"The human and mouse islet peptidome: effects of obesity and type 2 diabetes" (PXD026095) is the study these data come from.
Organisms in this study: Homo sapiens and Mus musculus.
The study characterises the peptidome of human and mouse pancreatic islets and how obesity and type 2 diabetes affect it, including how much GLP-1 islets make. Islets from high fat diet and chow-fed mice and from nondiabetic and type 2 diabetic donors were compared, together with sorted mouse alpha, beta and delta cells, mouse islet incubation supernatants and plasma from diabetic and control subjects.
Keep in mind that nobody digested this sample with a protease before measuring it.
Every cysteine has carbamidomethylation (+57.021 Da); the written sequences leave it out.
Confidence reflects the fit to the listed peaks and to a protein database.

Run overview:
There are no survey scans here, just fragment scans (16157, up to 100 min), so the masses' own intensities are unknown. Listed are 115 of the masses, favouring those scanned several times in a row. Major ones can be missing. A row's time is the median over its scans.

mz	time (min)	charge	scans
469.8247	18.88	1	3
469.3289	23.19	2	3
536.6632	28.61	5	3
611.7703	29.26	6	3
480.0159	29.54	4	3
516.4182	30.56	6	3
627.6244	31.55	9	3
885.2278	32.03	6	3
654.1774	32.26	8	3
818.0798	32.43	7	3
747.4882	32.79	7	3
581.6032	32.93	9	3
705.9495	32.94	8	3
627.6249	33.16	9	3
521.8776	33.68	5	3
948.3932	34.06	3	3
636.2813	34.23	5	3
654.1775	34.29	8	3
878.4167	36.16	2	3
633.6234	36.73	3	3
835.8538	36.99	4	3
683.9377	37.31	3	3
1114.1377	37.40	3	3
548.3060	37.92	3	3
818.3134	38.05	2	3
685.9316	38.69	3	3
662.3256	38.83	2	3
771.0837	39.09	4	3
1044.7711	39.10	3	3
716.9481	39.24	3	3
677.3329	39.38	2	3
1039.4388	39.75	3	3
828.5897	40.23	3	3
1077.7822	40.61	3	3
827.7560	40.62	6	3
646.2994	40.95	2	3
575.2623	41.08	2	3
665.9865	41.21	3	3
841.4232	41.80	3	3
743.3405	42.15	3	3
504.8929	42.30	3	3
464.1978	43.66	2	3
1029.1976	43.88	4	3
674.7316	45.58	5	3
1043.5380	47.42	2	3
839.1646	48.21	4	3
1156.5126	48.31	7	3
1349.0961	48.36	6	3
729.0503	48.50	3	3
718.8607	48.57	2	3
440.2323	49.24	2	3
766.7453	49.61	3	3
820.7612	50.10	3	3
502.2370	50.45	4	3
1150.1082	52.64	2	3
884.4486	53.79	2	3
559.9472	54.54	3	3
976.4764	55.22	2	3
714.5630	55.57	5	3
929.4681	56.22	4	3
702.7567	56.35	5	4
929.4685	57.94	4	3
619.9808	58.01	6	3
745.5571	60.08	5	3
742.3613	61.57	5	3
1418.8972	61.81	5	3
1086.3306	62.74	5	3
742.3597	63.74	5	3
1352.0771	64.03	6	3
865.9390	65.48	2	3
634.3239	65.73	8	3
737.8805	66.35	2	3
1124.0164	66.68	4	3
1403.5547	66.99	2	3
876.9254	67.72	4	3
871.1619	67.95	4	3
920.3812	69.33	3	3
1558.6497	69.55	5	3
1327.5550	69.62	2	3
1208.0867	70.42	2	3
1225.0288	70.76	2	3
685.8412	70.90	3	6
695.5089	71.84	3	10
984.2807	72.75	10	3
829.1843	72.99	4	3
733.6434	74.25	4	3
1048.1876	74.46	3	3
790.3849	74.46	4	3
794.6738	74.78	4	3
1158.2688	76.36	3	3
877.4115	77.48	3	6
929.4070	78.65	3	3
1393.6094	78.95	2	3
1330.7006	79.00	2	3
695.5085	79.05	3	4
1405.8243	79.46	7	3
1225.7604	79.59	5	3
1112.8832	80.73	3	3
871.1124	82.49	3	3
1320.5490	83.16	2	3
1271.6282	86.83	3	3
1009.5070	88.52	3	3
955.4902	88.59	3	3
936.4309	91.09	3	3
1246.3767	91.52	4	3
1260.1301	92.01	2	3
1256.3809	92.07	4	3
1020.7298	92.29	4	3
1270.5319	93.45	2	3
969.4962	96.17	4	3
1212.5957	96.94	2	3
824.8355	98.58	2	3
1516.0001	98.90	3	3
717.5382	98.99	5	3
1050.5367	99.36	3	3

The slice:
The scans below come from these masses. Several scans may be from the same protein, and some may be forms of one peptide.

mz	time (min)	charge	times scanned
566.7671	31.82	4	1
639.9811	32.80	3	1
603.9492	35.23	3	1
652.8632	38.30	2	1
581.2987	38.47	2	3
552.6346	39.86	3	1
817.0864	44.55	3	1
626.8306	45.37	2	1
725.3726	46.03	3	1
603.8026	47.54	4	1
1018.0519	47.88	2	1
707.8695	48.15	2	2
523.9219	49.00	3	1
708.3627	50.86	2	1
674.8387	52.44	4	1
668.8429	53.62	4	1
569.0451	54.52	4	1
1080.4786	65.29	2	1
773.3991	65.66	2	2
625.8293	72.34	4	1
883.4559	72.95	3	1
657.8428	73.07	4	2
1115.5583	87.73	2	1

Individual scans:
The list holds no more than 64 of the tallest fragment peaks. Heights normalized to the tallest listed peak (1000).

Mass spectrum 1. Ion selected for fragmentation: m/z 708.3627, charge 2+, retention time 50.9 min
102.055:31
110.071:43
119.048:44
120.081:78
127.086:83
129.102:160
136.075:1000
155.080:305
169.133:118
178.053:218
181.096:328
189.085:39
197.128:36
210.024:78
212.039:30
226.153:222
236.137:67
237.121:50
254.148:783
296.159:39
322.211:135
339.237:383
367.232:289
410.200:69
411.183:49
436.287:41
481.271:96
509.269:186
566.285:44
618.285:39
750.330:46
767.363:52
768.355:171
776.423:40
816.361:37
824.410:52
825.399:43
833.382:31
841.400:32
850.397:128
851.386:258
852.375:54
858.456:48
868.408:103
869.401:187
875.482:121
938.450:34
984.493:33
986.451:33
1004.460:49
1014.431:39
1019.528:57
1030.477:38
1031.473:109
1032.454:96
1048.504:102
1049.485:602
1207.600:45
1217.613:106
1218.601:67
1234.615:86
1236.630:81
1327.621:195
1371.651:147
Assigned peaks:
136.08: imm. Y
254.15: b3
1049.49: y10
339.24: a4
155.08: b2
367.23: b4
226.15: a3
509.27: int(PPTNV)
875.48: b9
169.13: int(PV-CO)
1031.47: y10-H2O
1217.61: b13-NH3
1032.45: y10-NH3
1234.62: b13
127.09: a2
410.20: int(PPTN)
236.14: b3-H2O
1218.60: b13-NH3 isotope
1019.53: b11
858.46: b9-NH3
566.29: int(PPTNVG)
776.42: b8
296.16: int(PPT)
197.13: int(PV)
Peptide call: GPVLPPTNVGSNTY
Posterior probability: 98%
From: Islet amyloid polypeptide (Iapp, P12968, Mus musculus)

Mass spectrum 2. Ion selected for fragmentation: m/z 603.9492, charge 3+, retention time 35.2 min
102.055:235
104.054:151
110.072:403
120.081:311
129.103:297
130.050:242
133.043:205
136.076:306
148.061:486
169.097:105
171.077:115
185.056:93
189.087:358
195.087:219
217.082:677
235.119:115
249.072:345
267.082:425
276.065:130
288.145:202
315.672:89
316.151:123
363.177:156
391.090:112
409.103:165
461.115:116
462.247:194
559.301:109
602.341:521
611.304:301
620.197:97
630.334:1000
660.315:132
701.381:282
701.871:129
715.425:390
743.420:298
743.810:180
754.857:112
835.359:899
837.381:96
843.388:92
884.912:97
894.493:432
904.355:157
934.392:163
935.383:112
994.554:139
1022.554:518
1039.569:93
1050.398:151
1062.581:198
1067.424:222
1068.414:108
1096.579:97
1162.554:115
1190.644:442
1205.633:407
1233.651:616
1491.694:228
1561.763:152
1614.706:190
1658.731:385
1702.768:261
Assigned peaks:
630.33: b7
602.34: a7
1190.64: b11
110.07: imm. H
715.43: a8
249.07: y2
136.08: imm. Y
743.42: b8
701.38: b13++
1067.42: y8
133.04: imm. C(cam)
288.15: b3-H2O
1062.58: b10
409.10: y3
904.36: y7
363.18: b4
1561.76: b14
1050.40: y8-NH3
701.87: b13++ isotope
391.09: y3-H2O
559.30: int(PHGPGL)
1068.41: y8 isotope
169.10: b2
620.20: y5
315.67: b7++
Peptide call: APHGPGLIYRQPNCDD
Posterior probability: 99%
From: Alpha-2-HS-glycoprotein (AHSG, P02765, Homo sapiens)

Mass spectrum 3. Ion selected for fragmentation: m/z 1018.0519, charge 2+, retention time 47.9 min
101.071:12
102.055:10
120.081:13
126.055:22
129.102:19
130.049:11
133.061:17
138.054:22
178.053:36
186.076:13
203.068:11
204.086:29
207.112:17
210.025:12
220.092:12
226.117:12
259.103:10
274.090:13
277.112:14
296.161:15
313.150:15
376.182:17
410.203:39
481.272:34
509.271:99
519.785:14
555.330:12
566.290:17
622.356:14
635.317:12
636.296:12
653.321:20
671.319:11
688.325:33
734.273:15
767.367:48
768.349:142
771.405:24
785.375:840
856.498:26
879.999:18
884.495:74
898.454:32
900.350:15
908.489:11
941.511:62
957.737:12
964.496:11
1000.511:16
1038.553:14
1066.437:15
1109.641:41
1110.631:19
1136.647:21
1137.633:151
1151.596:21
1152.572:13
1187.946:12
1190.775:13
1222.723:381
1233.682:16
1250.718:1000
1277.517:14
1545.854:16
Assigned peaks:
1250.72: b12
785.38: y8
1222.72: a12
1137.63: b11
768.35: y8-NH3
509.27: int(PPTNV)
884.50: b8
941.51: b9
767.37: y8-H2O
1109.64: a11
410.20: int(PPTN)
688.33: y7
898.45: y9
856.50: a8
771.41: b7
1151.60: y12
1110.63: a11 isotope
880.00: b17++
133.06: y1
376.18: y4
566.29: int(PPTNVG)
1545.85: b15
1233.68: b12-NH3
296.16: int(PPT)
313.15: int(PTN)
1038.55: b10
519.79: b10++
277.11: y3
220.09: y2
203.07: y2-NH3
908.49: b18++
259.10: y3-H2O
Peptide call: LVRSSNNLGPVLPPTNVGSN
Posterior probability: 99%
From: Islet amyloid polypeptide (Iapp, P12968, Mus musculus)

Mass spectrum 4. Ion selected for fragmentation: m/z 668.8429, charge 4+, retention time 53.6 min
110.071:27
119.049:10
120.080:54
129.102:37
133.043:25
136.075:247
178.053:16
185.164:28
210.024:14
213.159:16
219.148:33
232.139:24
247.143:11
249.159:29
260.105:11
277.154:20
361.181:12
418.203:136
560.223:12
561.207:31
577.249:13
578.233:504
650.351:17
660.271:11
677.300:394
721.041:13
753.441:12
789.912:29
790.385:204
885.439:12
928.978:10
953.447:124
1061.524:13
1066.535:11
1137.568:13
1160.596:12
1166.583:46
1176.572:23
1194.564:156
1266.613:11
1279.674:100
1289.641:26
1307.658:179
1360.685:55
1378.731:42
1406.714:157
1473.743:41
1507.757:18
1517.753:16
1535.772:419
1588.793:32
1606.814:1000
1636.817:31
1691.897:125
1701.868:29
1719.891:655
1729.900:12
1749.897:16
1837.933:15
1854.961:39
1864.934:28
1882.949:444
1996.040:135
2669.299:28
Assigned peaks:
1606.81: b14
1719.89: b15
578.23: y5
1882.95: b16
1535.77: b13
677.30: y6
136.08: imm. Y
790.39: y7
1307.66: b11
418.20: y4
1996.04: b17
1691.90: a15
953.45: y8
1279.67: a11
120.08: imm. F
1854.96: a16
219.15: a2
1588.79: b14-H2O
561.21: y5-NH3
1701.87: b15-H2O
249.16: int(LY-CO)
185.16: int(LV-CO)
1864.93: b16-H2O
110.07: imm. H
1289.64: b11-H2O
133.04: imm. C(cam)
232.14: y2
1176.57: b10-H2O
277.15: int(LY)
1517.75: b13-H2O
213.16: int(LV)
1137.57: y10
560.22: y5-H2O
753.44: b6
361.18: y3
660.27: y6-NH3
247.14: b2
1066.54: y9
1266.61: y11
260.11: int(VC)
Peptide call: FVKQHLCGSHLVEALYLVCGERG
Posterior probability: 99%
From: Insulin-2 (Ins2, P01326, Mus musculus)

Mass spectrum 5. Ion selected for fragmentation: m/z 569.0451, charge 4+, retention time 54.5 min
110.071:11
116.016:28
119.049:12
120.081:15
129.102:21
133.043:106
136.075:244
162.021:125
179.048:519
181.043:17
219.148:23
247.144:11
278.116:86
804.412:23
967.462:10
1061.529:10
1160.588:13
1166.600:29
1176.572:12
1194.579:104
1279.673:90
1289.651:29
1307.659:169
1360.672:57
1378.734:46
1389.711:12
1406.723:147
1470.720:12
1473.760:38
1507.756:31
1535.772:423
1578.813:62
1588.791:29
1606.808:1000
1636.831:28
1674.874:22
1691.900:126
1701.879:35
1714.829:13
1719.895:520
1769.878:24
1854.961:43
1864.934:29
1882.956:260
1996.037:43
Compared with scan 4, this peptide measures about 399.19 Da lighter. The peaks in common include scan 4's b2, b11, b13, b14, b15, b16 and b17. Moved by the same mass: that scan's y5 to 179.05 (y1 here), y6 to 278.12 (y2 here).
Assigned peaks:
1606.81: b14
1719.90: b15
179.05: y1
1535.77: b13
1882.96: b16
136.08: imm. Y
1307.66: b11
1406.72: b12
1691.90: a15
133.04: imm. C(cam)
1194.58: b10
1279.67: a11
278.12: y2
1578.81: a14
1378.73: a12
1996.04: b17
1854.96: a16
1701.88: b15-H2O
1588.79: b14-H2O
1289.65: b11-H2O
1864.93: b16-H2O
219.15: a2
120.08: imm. F
1176.57: b10-H2O
1389.71: b12-NH3
247.14: b2
110.07: imm. H
Peptide call: FVKQHLCGSHLVEALYLVC
Posterior probability: 99%
From: Insulin-2 (Ins2, P01326, Mus musculus)

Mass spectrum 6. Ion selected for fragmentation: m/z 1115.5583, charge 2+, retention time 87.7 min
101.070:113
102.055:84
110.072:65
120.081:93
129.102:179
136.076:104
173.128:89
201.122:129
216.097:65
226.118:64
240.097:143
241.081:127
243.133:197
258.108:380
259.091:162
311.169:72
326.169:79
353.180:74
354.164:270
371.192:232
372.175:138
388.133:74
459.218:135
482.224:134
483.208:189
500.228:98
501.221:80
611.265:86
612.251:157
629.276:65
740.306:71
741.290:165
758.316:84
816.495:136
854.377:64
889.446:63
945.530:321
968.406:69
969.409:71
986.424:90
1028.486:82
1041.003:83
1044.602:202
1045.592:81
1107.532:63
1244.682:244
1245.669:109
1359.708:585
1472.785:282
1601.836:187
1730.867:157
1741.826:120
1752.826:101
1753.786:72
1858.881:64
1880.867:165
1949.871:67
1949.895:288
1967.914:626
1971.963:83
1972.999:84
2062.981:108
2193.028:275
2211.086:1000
Assigned peaks:
1967.91: b17-H2O
1359.71: y12
258.11: b2
945.53: y8
1472.79: y13
354.16: b3-NH3
1244.68: y11
371.19: b3
1044.60: y9
243.13: int(EL)
483.21: b4-NH3
1601.84: y14
741.29: b6-NH3
1880.87: b16-H2O
259.09: int(EE)
1730.87: y15
612.25: b5-NH3
240.10: b2-H2O
372.18: int(ELE)
816.50: y7
482.22: b4-H2O
201.12: int(SL)
241.08: b2-NH3
101.07: a1
1245.67: y11 isotope
1752.83: b15-H2O
500.23: b4
986.42: b8
173.13: int(SL-CO)
611.27: b5-H2O
758.32: b6
1973.00: y17
102.06: imm. E
1041.00: b18-H2O++
1045.59: y9 isotope
501.22: int(ELEE)
353.18: b3-H2O
388.13: int(EEE)
969.41: b8-NH3
740.31: b6-H2O
968.41: b8-H2O
629.28: b5
216.10: int(QS)
854.38: b7-NH3
Peptide call: QELEEELDEAVERSLQSIL
Posterior probability: 99%
From: Neuroendocrine convertase 2 (Pcsk2, P21661, Mus musculus)

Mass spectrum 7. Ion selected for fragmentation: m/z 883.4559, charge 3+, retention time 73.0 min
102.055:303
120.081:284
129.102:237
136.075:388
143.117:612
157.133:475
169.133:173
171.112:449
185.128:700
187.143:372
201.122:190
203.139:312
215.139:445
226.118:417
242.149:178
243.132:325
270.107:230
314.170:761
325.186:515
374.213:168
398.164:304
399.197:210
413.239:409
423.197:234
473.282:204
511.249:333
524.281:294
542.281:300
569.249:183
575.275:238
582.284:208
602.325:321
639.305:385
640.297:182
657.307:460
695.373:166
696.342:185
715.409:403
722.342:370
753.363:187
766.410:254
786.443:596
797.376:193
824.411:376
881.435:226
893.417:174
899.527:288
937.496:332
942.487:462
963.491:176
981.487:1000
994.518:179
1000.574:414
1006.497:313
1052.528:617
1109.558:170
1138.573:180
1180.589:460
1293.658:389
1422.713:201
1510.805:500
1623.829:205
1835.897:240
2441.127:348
Assigned peaks: nothing assigned
Peptide call: unassigned

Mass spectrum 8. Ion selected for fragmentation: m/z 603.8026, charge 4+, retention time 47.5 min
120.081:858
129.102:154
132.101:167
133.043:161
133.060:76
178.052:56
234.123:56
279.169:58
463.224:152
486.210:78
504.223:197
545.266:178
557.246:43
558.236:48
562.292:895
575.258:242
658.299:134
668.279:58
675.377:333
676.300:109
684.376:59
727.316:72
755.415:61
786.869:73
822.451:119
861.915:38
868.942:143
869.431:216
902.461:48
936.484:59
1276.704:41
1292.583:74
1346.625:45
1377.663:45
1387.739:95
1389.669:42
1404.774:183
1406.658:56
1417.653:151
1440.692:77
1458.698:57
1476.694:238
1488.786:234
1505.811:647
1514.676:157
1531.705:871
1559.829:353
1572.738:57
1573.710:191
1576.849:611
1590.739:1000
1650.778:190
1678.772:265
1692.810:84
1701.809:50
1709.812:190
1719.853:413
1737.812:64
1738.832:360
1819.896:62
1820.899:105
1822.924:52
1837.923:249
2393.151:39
Assigned peaks:
1590.74: b14
562.29: y5
120.08: imm. F
1505.81: y13
1576.85: y14
1559.83: y14-NH3
675.38: y6
1837.92: y16
575.26: b5
1476.69: b13
1488.79: y13-NH3
869.43: y15++ isotope
504.22: b4
1573.71: b14-NH3
1709.81: a15
1404.77: y12
545.27: y5-NH3
133.04: imm. C(cam)
463.22: y4
868.94: y15++
658.30: b6-H2O
822.45: y7
676.30: b6
1820.90: y16-NH3
1387.74: y12-NH3
486.21: b4-H2O
133.06: y1
1292.58: b11
786.87: b14-H2O++
1737.81: b15
936.48: y8
1458.70: b13-H2O
1572.74: b14-H2O
558.24: b5-NH3
557.25: b5-H2O
1276.70: y11
Peptide call: KCNTATCATQRLANFLVRSSN
Posterior probability: 99%
From: Islet amyloid polypeptide (Iapp, P12968, Mus musculus)

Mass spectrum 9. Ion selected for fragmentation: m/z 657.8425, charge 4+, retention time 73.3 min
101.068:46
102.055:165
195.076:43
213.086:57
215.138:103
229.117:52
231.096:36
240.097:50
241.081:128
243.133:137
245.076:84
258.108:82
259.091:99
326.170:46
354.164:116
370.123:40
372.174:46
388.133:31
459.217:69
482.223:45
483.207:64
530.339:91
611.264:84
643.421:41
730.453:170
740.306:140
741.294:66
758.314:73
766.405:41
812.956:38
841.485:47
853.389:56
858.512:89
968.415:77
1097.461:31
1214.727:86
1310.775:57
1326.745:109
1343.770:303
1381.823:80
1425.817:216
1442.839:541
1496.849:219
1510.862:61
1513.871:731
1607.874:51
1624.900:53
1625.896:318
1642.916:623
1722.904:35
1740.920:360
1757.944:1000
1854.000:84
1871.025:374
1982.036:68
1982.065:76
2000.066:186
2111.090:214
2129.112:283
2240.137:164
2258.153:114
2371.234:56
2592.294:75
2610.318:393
Against scan 6, the neutral mass is about 398.24 Da heavier. Recurring here: that scan's b2 and b6. Shifted by that mass: that scan's y7 to 1214.73 (y10 here), y8 to 1343.77 (y11 here), y9 to 1442.84 (y12 here), y11 to 1642.92 (y14 here), y12 to 1757.94 (y15 here).
Assigned peaks:
1757.94: y15
1513.87: y13
1642.92: y14
1442.84: y12
1871.03: y16
1740.92: y15-NH3
1625.90: y14-NH3
1343.77: y11
2129.11: y18
1496.85: y13-NH3
1425.82: y12-NH3
2111.09: y18-H2O
2000.07: y17
730.45: y6
102.06: imm. E
2240.14: y19-H2O
740.31: b6-H2O
243.13: int(EL)
241.08: b2-NH3
354.16: b3-NH3
2258.15: y19
1326.75: y11-NH3
215.14: int(EL-CO)
259.09: int(EE)
530.34: y4
858.51: y7
1214.73: y10
245.08: int(DE)
611.26: b5-H2O
1854.00: y16-NH3
258.11: b2
968.42: b8-H2O
1982.07: y17-H2O
758.31: b6
741.29: b6-NH3
483.21: b4-NH3
853.39: b7-H2O
2371.23: y20
1624.90: y14-H2O
229.12: int(LD)
240.10: b2-H2O
841.49: y7-NH3
101.07: imm. Q
372.17: int(ELE)
482.22: b4-H2O
643.42: y5
370.12: int(EEE-H2O)
812.96: y14-H2O++
231.10: int(EE-CO)
388.13: int(EEE)
1097.46: b9-H2O
Peptide call: QELEEELDEAVERSLQSILRKN
Posterior probability: 99%
From: Neuroendocrine convertase 2 (Pcsk2, P21661, Mus musculus)

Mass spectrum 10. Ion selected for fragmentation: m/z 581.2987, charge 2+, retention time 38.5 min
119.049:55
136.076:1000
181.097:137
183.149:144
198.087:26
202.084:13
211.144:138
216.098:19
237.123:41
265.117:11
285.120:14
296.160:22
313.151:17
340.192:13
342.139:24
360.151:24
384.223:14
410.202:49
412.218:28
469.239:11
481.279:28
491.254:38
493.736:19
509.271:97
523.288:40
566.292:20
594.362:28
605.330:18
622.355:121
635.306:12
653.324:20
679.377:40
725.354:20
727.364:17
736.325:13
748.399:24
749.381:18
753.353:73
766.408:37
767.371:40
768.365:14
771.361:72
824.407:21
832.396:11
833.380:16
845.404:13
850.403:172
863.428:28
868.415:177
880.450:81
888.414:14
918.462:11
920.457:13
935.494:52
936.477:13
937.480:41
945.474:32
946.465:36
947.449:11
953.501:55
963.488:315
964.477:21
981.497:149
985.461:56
Assigned peaks:
136.08: imm. Y
963.49: b10-H2O
981.50: b10
183.15: a2
211.14: b2
181.10: y1
622.36: b6
509.27: int(PPTNV)
880.45: b9
753.35: y7
953.50: a10
410.20: int(PPTN)
523.29: b5
679.38: b7
766.41: b8
594.36: a6
412.22: int(PTNV)
863.43: b9-NH3
198.09: int(TN-H2O)
748.40: b8-H2O
360.15: int(GSNT)
296.16: int(PPT)
964.48: b10-NH3
566.29: int(PPTNVG)
216.10: int(TN)
605.33: b6-NH3
749.38: b8-NH3
313.15: int(PTN)
736.33: y7-NH3
202.08: int(SN)
469.24: int(PTNVG)
Peptide call: LPPTNVGSNTY-(amid)
Posterior probability: 95%
From: Islet amyloid polypeptide (Iapp, P12968, Mus musculus)

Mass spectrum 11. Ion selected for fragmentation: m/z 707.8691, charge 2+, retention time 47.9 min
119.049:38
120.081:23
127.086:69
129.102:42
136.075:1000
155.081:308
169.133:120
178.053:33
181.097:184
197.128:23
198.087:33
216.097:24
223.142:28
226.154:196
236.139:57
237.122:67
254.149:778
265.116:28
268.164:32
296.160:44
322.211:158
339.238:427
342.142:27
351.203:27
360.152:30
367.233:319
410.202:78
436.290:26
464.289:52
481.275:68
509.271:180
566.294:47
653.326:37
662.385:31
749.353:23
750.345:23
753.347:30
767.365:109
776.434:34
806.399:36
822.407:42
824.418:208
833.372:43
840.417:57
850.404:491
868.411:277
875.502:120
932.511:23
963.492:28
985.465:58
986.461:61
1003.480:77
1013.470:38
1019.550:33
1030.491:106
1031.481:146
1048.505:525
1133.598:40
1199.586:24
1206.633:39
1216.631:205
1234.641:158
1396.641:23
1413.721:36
Compared with scan 1, the neutral mass is about 0.99 Da lighter. Shared peaks include that scan's b2, b3, b4, b8, b9, b11 and b13. Shifted by that mass: that scan's y10 to 1048.51.
Assigned peaks:
136.08: imm. Y
254.15: b3
1048.51: y10
339.24: a4
367.23: b4
155.08: b2
1216.63: b13-H2O
226.15: a3
181.10: y1
509.27: int(PPTNV)
1234.64: b13
1031.48: y10-NH3
169.13: int(PV-CO)
875.50: b9
1030.49: y10-H2O
410.20: int(PPTN)
127.09: a2
236.14: b3-H2O
464.29: b5
566.29: int(PPTNVG)
296.16: int(PPT)
1133.60: b12
1206.63: a13
776.43: b8
1019.55: b11
198.09: int(TN-H2O)
662.39: b7
360.15: int(GSNT)
753.35: y7
436.29: a5
216.10: int(TN)
932.51: b10
197.13: int(PV)
Peptide call: GPVLPPTNVGSNTY-(amid)
Posterior probability: 98%
From: Islet amyloid polypeptide (Iapp, P12968, Mus musculus)

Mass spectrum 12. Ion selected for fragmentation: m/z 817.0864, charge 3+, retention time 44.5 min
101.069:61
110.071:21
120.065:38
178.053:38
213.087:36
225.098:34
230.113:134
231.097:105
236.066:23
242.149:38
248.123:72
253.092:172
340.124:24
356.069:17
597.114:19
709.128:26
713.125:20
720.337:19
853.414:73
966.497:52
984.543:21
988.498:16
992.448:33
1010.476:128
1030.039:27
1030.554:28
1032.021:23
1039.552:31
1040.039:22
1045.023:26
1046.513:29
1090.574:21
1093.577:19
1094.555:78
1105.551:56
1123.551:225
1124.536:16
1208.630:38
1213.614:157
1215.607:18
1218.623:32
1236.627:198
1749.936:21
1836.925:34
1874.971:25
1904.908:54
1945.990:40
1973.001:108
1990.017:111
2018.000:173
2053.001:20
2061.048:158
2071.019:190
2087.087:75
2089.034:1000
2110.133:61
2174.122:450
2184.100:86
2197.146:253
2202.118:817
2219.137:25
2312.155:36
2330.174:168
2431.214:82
Assigned peaks:
2089.03: b19
2202.12: b20
2174.12: a20
2197.15: y20
1123.55: b10
1236.63: b11
2071.02: b19-H2O
2018.00: b18
253.09: b2
2330.17: b21
2061.05: a19
1213.61: y11
230.11: y2-H2O
1990.02: a18
231.10: y2-NH3
2184.10: b20-H2O
248.12: y2
2110.13: y19
101.07: imm. Q
1904.91: b17
120.07: y1
1208.63: a11
242.15: int(IQ)
2312.16: b21-H2O
225.10: a2
992.45: b9-H2O
1218.62: b11-H2O
1045.02: b19++
340.12: b3
1090.57: y20-NH3++
110.07: imm. H
1124.54: b10 isotope
Peptide call: DHSGVQRTELLPGDRENLAIQT
Posterior probability: 90%
From: Insulin-like growth factor-binding protein 7 (Igfbp7, Q61581, Mus musculus)

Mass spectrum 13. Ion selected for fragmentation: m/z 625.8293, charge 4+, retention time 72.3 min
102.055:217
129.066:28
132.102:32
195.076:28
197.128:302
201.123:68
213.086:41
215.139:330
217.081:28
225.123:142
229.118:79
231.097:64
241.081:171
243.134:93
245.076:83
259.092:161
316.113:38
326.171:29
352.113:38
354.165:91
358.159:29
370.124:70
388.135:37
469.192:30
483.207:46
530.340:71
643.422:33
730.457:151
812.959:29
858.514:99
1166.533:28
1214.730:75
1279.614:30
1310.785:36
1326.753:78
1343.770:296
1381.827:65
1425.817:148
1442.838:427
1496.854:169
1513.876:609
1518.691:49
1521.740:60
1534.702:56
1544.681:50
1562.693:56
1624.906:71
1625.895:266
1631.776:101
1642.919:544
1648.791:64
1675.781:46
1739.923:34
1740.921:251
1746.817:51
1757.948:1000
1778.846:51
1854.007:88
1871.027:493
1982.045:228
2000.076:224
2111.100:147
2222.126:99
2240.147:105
Relative to scan 9, the neutral mass is about 128.05 Da lighter. Shared peaks include scan 9's y10, y11, y12, y13, y14, y15, y16 and y17.
Assigned peaks:
1757.95: y15
1513.88: y13
1642.92: y14
1871.03: y16
1442.84: y12
1343.77: y11
1625.90: y14-NH3
1740.92: y15-NH3
1982.05: y17-H2O
2000.08: y17
102.06: a1
241.08: int(EE-H2O)
1496.85: y13-NH3
259.09: int(EE)
730.46: y6
1425.82: y12-NH3
2111.10: y18-H2O
225.12: b2-H2O
2240.15: b19
858.51: y7
2222.13: b19-H2O
243.13: b2
354.17: b3-H2O
1854.01: y16-NH3
245.08: int(DE)
229.12: int(LD)
1326.75: y11-NH3
1214.73: y10
530.34: y4
1624.91: y14-H2O
370.12: int(EEE-H2O)
201.12: int(SL)
231.10: int(EE-CO)
483.21: b4-H2O
316.11: int(DEA)
388.14: int(EEE)
1739.92: y15-H2O
643.42: y5
358.16: int(ELD)
812.96: y14-H2O++
217.08: int(DE-CO)
Peptide call: ELEEELDEAVERSLQSILRKN
Posterior probability: 99%
From: Neuroendocrine convertase 2 (Pcsk2, P21661, Mus musculus)

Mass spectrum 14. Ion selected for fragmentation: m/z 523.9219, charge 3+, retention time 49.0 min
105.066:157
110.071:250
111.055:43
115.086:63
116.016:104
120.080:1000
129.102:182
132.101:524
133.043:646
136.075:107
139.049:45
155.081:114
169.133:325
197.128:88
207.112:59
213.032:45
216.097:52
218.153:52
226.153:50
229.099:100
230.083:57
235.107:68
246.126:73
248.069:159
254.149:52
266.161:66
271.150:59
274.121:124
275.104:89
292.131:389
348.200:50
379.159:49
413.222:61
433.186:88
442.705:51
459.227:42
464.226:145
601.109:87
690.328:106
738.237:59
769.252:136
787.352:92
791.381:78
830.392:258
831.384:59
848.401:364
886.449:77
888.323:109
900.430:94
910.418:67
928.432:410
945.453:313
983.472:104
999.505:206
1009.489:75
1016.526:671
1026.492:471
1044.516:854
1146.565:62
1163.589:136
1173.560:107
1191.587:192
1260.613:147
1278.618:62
Assigned peaks:
120.08: imm. F
1044.52: b9
1016.53: a9
133.04: imm. C(cam)
132.10: y1
1026.49: b9-H2O
928.43: b8-NH3
292.13: y2
848.40: b7
169.13: int(PV-CO)
945.45: b8
830.39: b7-H2O
110.07: imm. H
1191.59: b10
248.07: int(SC)
1260.61: b11-H2O
464.23: b8-H2O++
1163.59: a10
274.12: y2-H2O
155.08: int(GP)
1173.56: b10-H2O
136.08: imm. Y
690.33: b5
197.13: int(PV)
791.38: b6
235.11: int(FS)
266.16: b2
1278.62: b11
413.22: b3
207.11: int(FS-CO)
831.38: b7-NH3
254.15: int(GPV)
216.10: int(NT)
379.16: y3
Peptide call: HKFYNTGPVFSCL
Posterior probability: 99%
From: Urocortin-3 (Ucn3, Q924A4, Mus musculus)

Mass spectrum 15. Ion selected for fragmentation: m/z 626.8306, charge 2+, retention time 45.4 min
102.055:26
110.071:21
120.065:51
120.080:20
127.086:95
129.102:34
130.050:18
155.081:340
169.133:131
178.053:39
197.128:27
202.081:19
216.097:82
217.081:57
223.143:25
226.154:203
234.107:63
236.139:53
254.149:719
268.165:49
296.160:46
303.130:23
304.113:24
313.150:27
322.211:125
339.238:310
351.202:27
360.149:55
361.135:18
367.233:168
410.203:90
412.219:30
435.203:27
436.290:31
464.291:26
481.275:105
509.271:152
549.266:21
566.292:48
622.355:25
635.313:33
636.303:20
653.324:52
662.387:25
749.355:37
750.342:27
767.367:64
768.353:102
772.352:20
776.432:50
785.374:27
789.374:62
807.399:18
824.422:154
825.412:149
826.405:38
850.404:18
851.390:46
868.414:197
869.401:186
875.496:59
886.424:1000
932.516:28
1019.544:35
Against scan 1, the neutral mass is about 163.06 Da lighter. Shared peaks include that scan's b2, b3, b4, b8, b9 and b11. Shifted by that mass: scan 1's y10 to 886.42 (y9 here).
Assigned peaks:
886.42: y9
254.15: b3
155.08: b2
339.24: a4
226.15: a3
868.41: y9-H2O
869.40: y9-NH3
367.23: b4
509.27: int(PPTNV)
169.13: int(PV-CO)
127.09: a2
410.20: int(PPTN)
216.10: y2-H2O
234.11: y2
789.37: y8
875.50: b9
217.08: y2-NH3
360.15: y4-H2O
236.14: b3-H2O
120.07: y1
776.43: b8
566.29: int(PPTNVG)
296.16: int(PPT)
1019.54: b11
436.29: a5
412.22: int(PTNV)
932.52: b10
313.15: int(PTN)
197.13: int(PV)
464.29: b5
102.06: y1-H2O
662.39: b7
304.11: y3-NH3
303.13: y3-H2O
772.35: y8-NH3
202.08: int(SN)
361.14: y4-NH3
Peptide call: GPVLPPTNVGSNT
Posterior probability: 99%
From: Islet amyloid polypeptide (Iapp, P12968, Mus musculus)

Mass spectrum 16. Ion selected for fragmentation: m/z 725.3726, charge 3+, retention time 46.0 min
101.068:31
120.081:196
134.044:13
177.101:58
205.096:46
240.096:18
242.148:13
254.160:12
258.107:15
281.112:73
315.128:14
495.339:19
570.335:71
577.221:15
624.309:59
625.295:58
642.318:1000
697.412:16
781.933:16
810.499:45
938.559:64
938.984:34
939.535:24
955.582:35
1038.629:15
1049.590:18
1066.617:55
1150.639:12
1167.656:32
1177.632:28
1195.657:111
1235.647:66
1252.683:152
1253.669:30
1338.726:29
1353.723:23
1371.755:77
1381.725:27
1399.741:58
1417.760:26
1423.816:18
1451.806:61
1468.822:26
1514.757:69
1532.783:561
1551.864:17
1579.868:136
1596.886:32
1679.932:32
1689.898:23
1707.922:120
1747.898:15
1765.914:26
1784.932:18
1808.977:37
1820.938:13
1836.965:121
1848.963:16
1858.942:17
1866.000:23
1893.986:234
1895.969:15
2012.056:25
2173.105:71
Assigned peaks:
642.32: b5
1532.78: y13
1893.99: b16
120.08: imm. F
1579.87: b13
1836.97: b15
1707.92: b14
281.11: y2
1451.81: b12
624.31: b5-H2O
625.30: b5-NH3
177.10: int(GF-CO)
205.10: int(GF)
1808.98: a15
938.98: b16-NH3++
1679.93: a14
101.07: imm. Q
1338.73: b11
1866.00: a16
495.34: int(PRIK)
1423.82: a12
240.10: int(QE-H2O)
1551.86: a13
697.41: int(PRIKMA)
258.11: int(QE)
577.22: y5-H2O
315.13: int(QEG)
134.04: y1
242.15: b2
254.16: int(PR)
Peptide call: QLERDPRIKMALQQEGFD
Posterior probability: 98%
From: Neuroendocrine convertase 2 (Pcsk2, P21661, Mus musculus)

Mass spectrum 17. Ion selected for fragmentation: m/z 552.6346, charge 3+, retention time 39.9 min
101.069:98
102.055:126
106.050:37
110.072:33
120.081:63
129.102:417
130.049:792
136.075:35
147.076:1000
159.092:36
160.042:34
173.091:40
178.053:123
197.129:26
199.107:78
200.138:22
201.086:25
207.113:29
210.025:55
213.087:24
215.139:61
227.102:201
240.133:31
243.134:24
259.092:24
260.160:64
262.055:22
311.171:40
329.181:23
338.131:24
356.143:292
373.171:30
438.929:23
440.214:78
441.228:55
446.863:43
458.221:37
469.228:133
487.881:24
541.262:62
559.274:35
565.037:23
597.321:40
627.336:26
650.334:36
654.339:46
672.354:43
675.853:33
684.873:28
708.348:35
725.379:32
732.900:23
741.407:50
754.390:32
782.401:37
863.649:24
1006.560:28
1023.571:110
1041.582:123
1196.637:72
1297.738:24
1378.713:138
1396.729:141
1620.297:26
Assigned peaks:
147.08: y1
130.05: y1-NH3
356.14: int(PEE)
227.10: int(PE)
1396.73: b12
1378.71: b12-H2O
469.23: int(LPEE)
102.06: a1
1041.58: b9
1023.57: b9-H2O
101.07: imm. Q
199.11: int(PE-CO)
440.21: b4-H2O
260.16: y2
541.26: b5-H2O
215.14: int(TL)
654.34: b6-H2O
672.35: b6
173.09: a2
311.17: b3-H2O
782.40: b7-H2O
458.22: b4
559.27: b5
197.13: int(TL-H2O)
201.09: b2
338.13: int(PEE-H2O)
243.13: y2-NH3
259.09: int(EE)
329.18: b3
200.14: int(AK)
Peptide call: EAKETLQKLPEEIQ
Posterior probability: 99%
From: Mannosyl-oligosaccharide 1,2-alpha-mannosidase IA (Man1a1, P45700, Mus musculus)

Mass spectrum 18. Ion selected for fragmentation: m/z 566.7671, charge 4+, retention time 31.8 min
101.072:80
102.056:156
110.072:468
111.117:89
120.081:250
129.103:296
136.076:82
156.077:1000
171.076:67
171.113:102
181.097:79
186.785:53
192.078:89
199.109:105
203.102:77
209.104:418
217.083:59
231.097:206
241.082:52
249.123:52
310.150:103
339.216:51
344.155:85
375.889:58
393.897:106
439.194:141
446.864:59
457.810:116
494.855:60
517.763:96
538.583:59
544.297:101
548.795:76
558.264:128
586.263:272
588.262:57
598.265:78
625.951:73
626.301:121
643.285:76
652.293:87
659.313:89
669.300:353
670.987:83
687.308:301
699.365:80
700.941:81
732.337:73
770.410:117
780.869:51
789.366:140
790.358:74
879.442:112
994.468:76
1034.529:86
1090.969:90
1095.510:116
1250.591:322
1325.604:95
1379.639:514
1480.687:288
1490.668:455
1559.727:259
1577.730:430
Assigned peaks:
156.08: y1
1379.64: y11
110.07: imm. H
1577.73: y13
209.10: b2
669.30: b6-H2O
1250.59: y10
687.31: b6
1480.69: y12
586.26: b5
1559.73: y13-H2O
120.08: imm. F
231.10: int(TE)
102.06: imm. E
439.19: b4
789.37: y13++
558.26: b10++
770.41: y6
199.11: int(TP)
310.15: b3
171.11: int(TP-CO)
544.30: int(CRVK)
517.76: y8++
659.31: a6
652.29: y16+++
1034.53: y8
344.16: b6++
136.08: imm. Y
699.37: y5
181.10: int(TP-H2O)
203.10: int(TE-CO)
732.34: y12-NH3++
217.08: int(TD)
249.12: int(FT)
780.87: y13-NH3++
Peptide call: AHTEFTPTETDTYACRVKH
Posterior probability: 99%
From: Beta-2-microglobulin (B2m, P01887, Mus musculus)

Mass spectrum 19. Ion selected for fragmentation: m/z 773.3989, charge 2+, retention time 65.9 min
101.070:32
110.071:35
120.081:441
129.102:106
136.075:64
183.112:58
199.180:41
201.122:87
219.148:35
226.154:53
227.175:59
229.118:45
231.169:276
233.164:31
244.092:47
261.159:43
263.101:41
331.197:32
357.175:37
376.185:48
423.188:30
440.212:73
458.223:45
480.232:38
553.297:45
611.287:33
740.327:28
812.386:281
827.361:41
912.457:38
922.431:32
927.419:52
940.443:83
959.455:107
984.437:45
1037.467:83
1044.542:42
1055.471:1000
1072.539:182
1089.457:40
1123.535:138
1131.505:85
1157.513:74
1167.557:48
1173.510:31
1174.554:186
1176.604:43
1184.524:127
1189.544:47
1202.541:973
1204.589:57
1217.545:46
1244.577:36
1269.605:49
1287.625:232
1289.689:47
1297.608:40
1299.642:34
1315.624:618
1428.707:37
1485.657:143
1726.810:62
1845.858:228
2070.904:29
Assigned peaks:
1055.47: b10
1202.54: b11
1315.62: b12
120.08: imm. F
231.17: y2
1287.63: a12
1174.55: a11
1184.52: b11-H2O
201.12: int(SL)
940.44: b9
1037.47: b10-H2O
227.18: int(LL)
183.11: int(SL-H2O)
376.19: int(LDF)
244.09: b3
229.12: int(LD)
261.16: int(FL)
263.10: int(DF)
199.18: int(LL-CO)
827.36: b8
1297.61: b12-H2O
912.46: a9
1428.71: b13
611.29: b6
101.07: a2
922.43: b9-H2O
233.16: int(FL-CO)
740.33: b7
Peptide call: AGDPNRESLDFLLV
Posterior probability: 99%
From: Islet amyloid polypeptide (Iapp, P12968, Mus musculus)

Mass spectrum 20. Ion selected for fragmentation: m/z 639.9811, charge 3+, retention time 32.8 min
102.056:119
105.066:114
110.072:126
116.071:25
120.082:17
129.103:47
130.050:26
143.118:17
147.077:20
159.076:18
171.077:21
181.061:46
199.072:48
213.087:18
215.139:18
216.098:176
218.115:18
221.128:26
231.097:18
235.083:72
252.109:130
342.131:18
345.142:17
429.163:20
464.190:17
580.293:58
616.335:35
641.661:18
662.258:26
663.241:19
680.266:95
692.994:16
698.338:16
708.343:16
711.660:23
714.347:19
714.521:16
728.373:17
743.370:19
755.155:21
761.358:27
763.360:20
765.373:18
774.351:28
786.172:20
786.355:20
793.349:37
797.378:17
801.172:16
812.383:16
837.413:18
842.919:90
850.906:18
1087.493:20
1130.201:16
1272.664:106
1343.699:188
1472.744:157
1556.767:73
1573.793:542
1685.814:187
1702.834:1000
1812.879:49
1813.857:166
Assigned peaks:
1702.83: y15
1573.79: y14
1343.70: y12
1685.81: y15-NH3
216.10: b2
1813.86: y16-NH3
1472.74: y13
102.06: imm. E
1272.66: y11
842.92: y15-H2O++
1556.77: y14-NH3
580.29: y10++
1812.88: y16-H2O
199.07: b2-NH3
616.34: y5
130.05: y1-NH3
147.08: y1
429.16: b4-NH3
714.35: y6-NH3
850.91: b15++
218.12: y2
213.09: int(ET-H2O)
231.10: int(ET)
345.14: b3
Peptide call: SQETEALGRSQDRLEAQ
Posterior probability: 99%
From: Nucleobindin-1 (Nucb1, Q02819, Mus musculus)

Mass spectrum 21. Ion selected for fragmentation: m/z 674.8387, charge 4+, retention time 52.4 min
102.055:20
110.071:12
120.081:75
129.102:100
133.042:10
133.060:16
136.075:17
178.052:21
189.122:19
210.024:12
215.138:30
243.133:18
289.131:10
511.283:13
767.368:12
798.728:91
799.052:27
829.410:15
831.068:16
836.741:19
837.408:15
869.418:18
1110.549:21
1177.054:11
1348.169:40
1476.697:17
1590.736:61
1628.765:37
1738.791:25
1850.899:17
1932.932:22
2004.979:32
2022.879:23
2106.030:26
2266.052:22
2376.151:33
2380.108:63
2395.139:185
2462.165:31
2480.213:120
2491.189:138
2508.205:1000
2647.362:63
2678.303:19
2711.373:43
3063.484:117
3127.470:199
Assigned peaks:
2508.21: b22
2491.19: b22-NH3
2480.21: a22
798.73: b21+++
120.08: imm. F
1590.74: b14
2376.15: b21-H2O
799.05: b21+++ isotope
1932.93: b17-NH3
189.12: y2
836.74: b22+++
869.42: b15++
1850.90: b16
1476.70: b13
829.41: y8-NH3
133.04: imm. C(cam)
289.13: b2
Peptide call: KCNTATCATQRLANFLVRSSNNLG
Posterior probability: 90%
From: Islet amyloid polypeptide (Iapp, P12968, Mus musculus)

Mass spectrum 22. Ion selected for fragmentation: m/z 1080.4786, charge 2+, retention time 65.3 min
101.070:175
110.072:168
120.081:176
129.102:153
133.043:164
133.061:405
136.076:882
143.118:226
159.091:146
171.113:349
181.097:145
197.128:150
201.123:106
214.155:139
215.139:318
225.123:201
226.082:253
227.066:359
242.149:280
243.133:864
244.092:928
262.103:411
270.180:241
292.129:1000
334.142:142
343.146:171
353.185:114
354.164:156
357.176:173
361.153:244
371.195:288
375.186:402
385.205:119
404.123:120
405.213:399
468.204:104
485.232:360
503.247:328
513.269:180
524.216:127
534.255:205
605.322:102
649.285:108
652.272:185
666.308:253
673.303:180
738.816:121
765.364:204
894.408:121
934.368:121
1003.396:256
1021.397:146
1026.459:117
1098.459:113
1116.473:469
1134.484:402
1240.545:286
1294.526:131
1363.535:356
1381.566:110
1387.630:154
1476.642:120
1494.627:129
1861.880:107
Assigned peaks:
292.13: int(YQ)
244.09: y2-H2O
136.08: imm. Y
243.13: int(LE)
1116.47: b10-H2O
262.10: y2
133.06: y1
1134.48: b10
375.19: y3
405.21: int(LYQ)
485.23: y4-H2O
1363.54: b12-H2O
171.11: b2
503.25: y4
215.14: int(LE-CO)
371.20: int(QLE)
242.15: int(QL)
1003.40: b9-H2O
666.31: y5
361.15: int(SIC)
270.18: b3
143.12: a2
534.26: int(YQLE)
225.12: int(LE-H2O)
673.30: b6
513.27: b5
101.07: imm. Q
357.18: y3-H2O
343.15: int(SIC-H2O)
133.04: imm. C(cam)
1021.40: b9
214.16: int(QL-CO)
1294.53: b11
1494.63: b13
524.22: int(CSLY)
934.37: b8
1476.64: b13-H2O
404.12: int(DQC)
385.21: b4
1026.46: y8
353.19: int(QLE-H2O)
1381.57: b12
649.29: y5-NH3
201.12: int(SI)
Peptide call: GIVDQCCTSICSLYQLEN
Posterior probability: 99%
From: Insulin-2 (Ins2, P01326, Mus musculus) (or a close relative)

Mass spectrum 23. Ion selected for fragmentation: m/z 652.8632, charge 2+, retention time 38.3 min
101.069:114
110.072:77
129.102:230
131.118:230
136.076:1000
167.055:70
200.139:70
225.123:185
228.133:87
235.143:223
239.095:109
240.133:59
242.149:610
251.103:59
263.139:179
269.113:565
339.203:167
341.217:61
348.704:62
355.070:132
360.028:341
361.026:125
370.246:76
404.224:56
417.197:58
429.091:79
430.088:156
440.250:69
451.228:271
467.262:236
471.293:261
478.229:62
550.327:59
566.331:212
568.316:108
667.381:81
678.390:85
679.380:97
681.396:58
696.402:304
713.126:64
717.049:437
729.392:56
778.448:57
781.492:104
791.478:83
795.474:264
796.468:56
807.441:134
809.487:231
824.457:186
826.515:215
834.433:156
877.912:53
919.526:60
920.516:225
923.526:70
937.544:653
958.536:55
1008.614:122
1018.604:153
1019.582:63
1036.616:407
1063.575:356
Assigned peaks:
136.08: imm. Y
937.54: b8
242.15: b2
269.11: y2
1036.62: b9
1063.58: y9
696.40: b6
471.29: b4
467.26: int(PQIQ)
809.49: b7
920.52: b8-NH3
235.14: int(VY-CO)
566.33: int(PQIQV)
225.12: b2-NH3
263.14: int(VY)
339.20: int(PQI)
834.43: y7
1018.60: b9-H2O
1008.61: a9
101.07: imm. Q
781.49: a7
679.38: b6-NH3
228.13: int(QV)
678.39: b6-H2O
791.48: b7-H2O
370.25: b3
200.14: int(QV-CO)
440.25: int(TPQI)
1019.58: b9-NH3
478.23: y4-H2O
348.70: b6++
341.22: int(IQV)
919.53: b8-H2O
251.10: y2-H2O
729.39: int(PQIQVY)
Peptide call: IQKTPQIQVYS
Posterior probability: 98%
From: Beta-2-microglobulin (B2m, P01887, Mus musculus)

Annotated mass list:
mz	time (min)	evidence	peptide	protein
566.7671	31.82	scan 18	AHTEFTPTETDTYACRVKH	B2m
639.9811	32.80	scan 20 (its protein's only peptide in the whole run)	SQETEALGRSQDRLEAQ	Nucb1 (rests on one peptide)
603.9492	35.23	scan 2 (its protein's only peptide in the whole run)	APHGPGLIYRQPNCDD	AHSG (rests on one peptide)
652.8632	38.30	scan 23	IQKTPQIQVYS	B2m
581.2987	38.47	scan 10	LPPTNVGSNTY-(amid)	Iapp
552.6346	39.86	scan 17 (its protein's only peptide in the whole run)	EAKETLQKLPEEIQ	Man1a1 (rests on one peptide)
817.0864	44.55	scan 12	DHSGVQRTELLPGDRENLAIQT	Igfbp7
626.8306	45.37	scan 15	GPVLPPTNVGSNT	Iapp
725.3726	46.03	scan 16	QLERDPRIKMALQQEGFD	Pcsk2
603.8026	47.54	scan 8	KCNTATCATQRLANFLVRSSN	Iapp
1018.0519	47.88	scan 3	LVRSSNNLGPVLPPTNVGSN	Iapp
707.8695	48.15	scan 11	GPVLPPTNVGSNTY-(amid)	Iapp
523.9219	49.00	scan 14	HKFYNTGPVFSCL	Ucn3
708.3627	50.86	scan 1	GPVLPPTNVGSNTY	Iapp
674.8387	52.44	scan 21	KCNTATCATQRLANFLVRSSNNLG	Iapp
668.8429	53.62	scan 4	FVKQHLCGSHLVEALYLVCGERG	Ins2
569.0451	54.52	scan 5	FVKQHLCGSHLVEALYLVC	Ins2
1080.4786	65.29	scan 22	GIVDQCCTSICSLYQLEN	Ins2 (or a close relative)
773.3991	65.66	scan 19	AGDPNRESLDFLLV	Iapp
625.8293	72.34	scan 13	ELEEELDEAVERSLQSILRKN	Pcsk2
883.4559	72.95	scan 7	unlabelled	-
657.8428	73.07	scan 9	QELEEELDEAVERSLQSILRKN	Pcsk2
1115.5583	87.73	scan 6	QELEEELDEAVERSLQSIL	Pcsk2

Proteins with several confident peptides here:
- Scans 1, 3, 8, 10, 11, 15, 19 and 21: 7 peptides of Islet amyloid polypeptide (Iapp, P12968, Mus musculus). These scans cover residues 38-74 and 80-93 of its 93 residues.
- Scans 4, 5 and 22: 3 peptides of Insulin-2 (Ins2, P01326, Mus musculus). These scans cover residues 25-47 and 90-107 of its 110 residues. 1 of the peptides could also come from a close relative.
- Scans 6, 9, 13 and 16: 4 peptides of Neuroendocrine convertase 2 (Pcsk2, P21661, Mus musculus). These scans cover residues 87-104 and 616-637 of its 637 residues.
- Scans 18 and 23: 2 peptides of Beta-2-microglobulin (B2m, P01887, Mus musculus). These scans cover residues 21-31 and 86-104 of its 119 residues.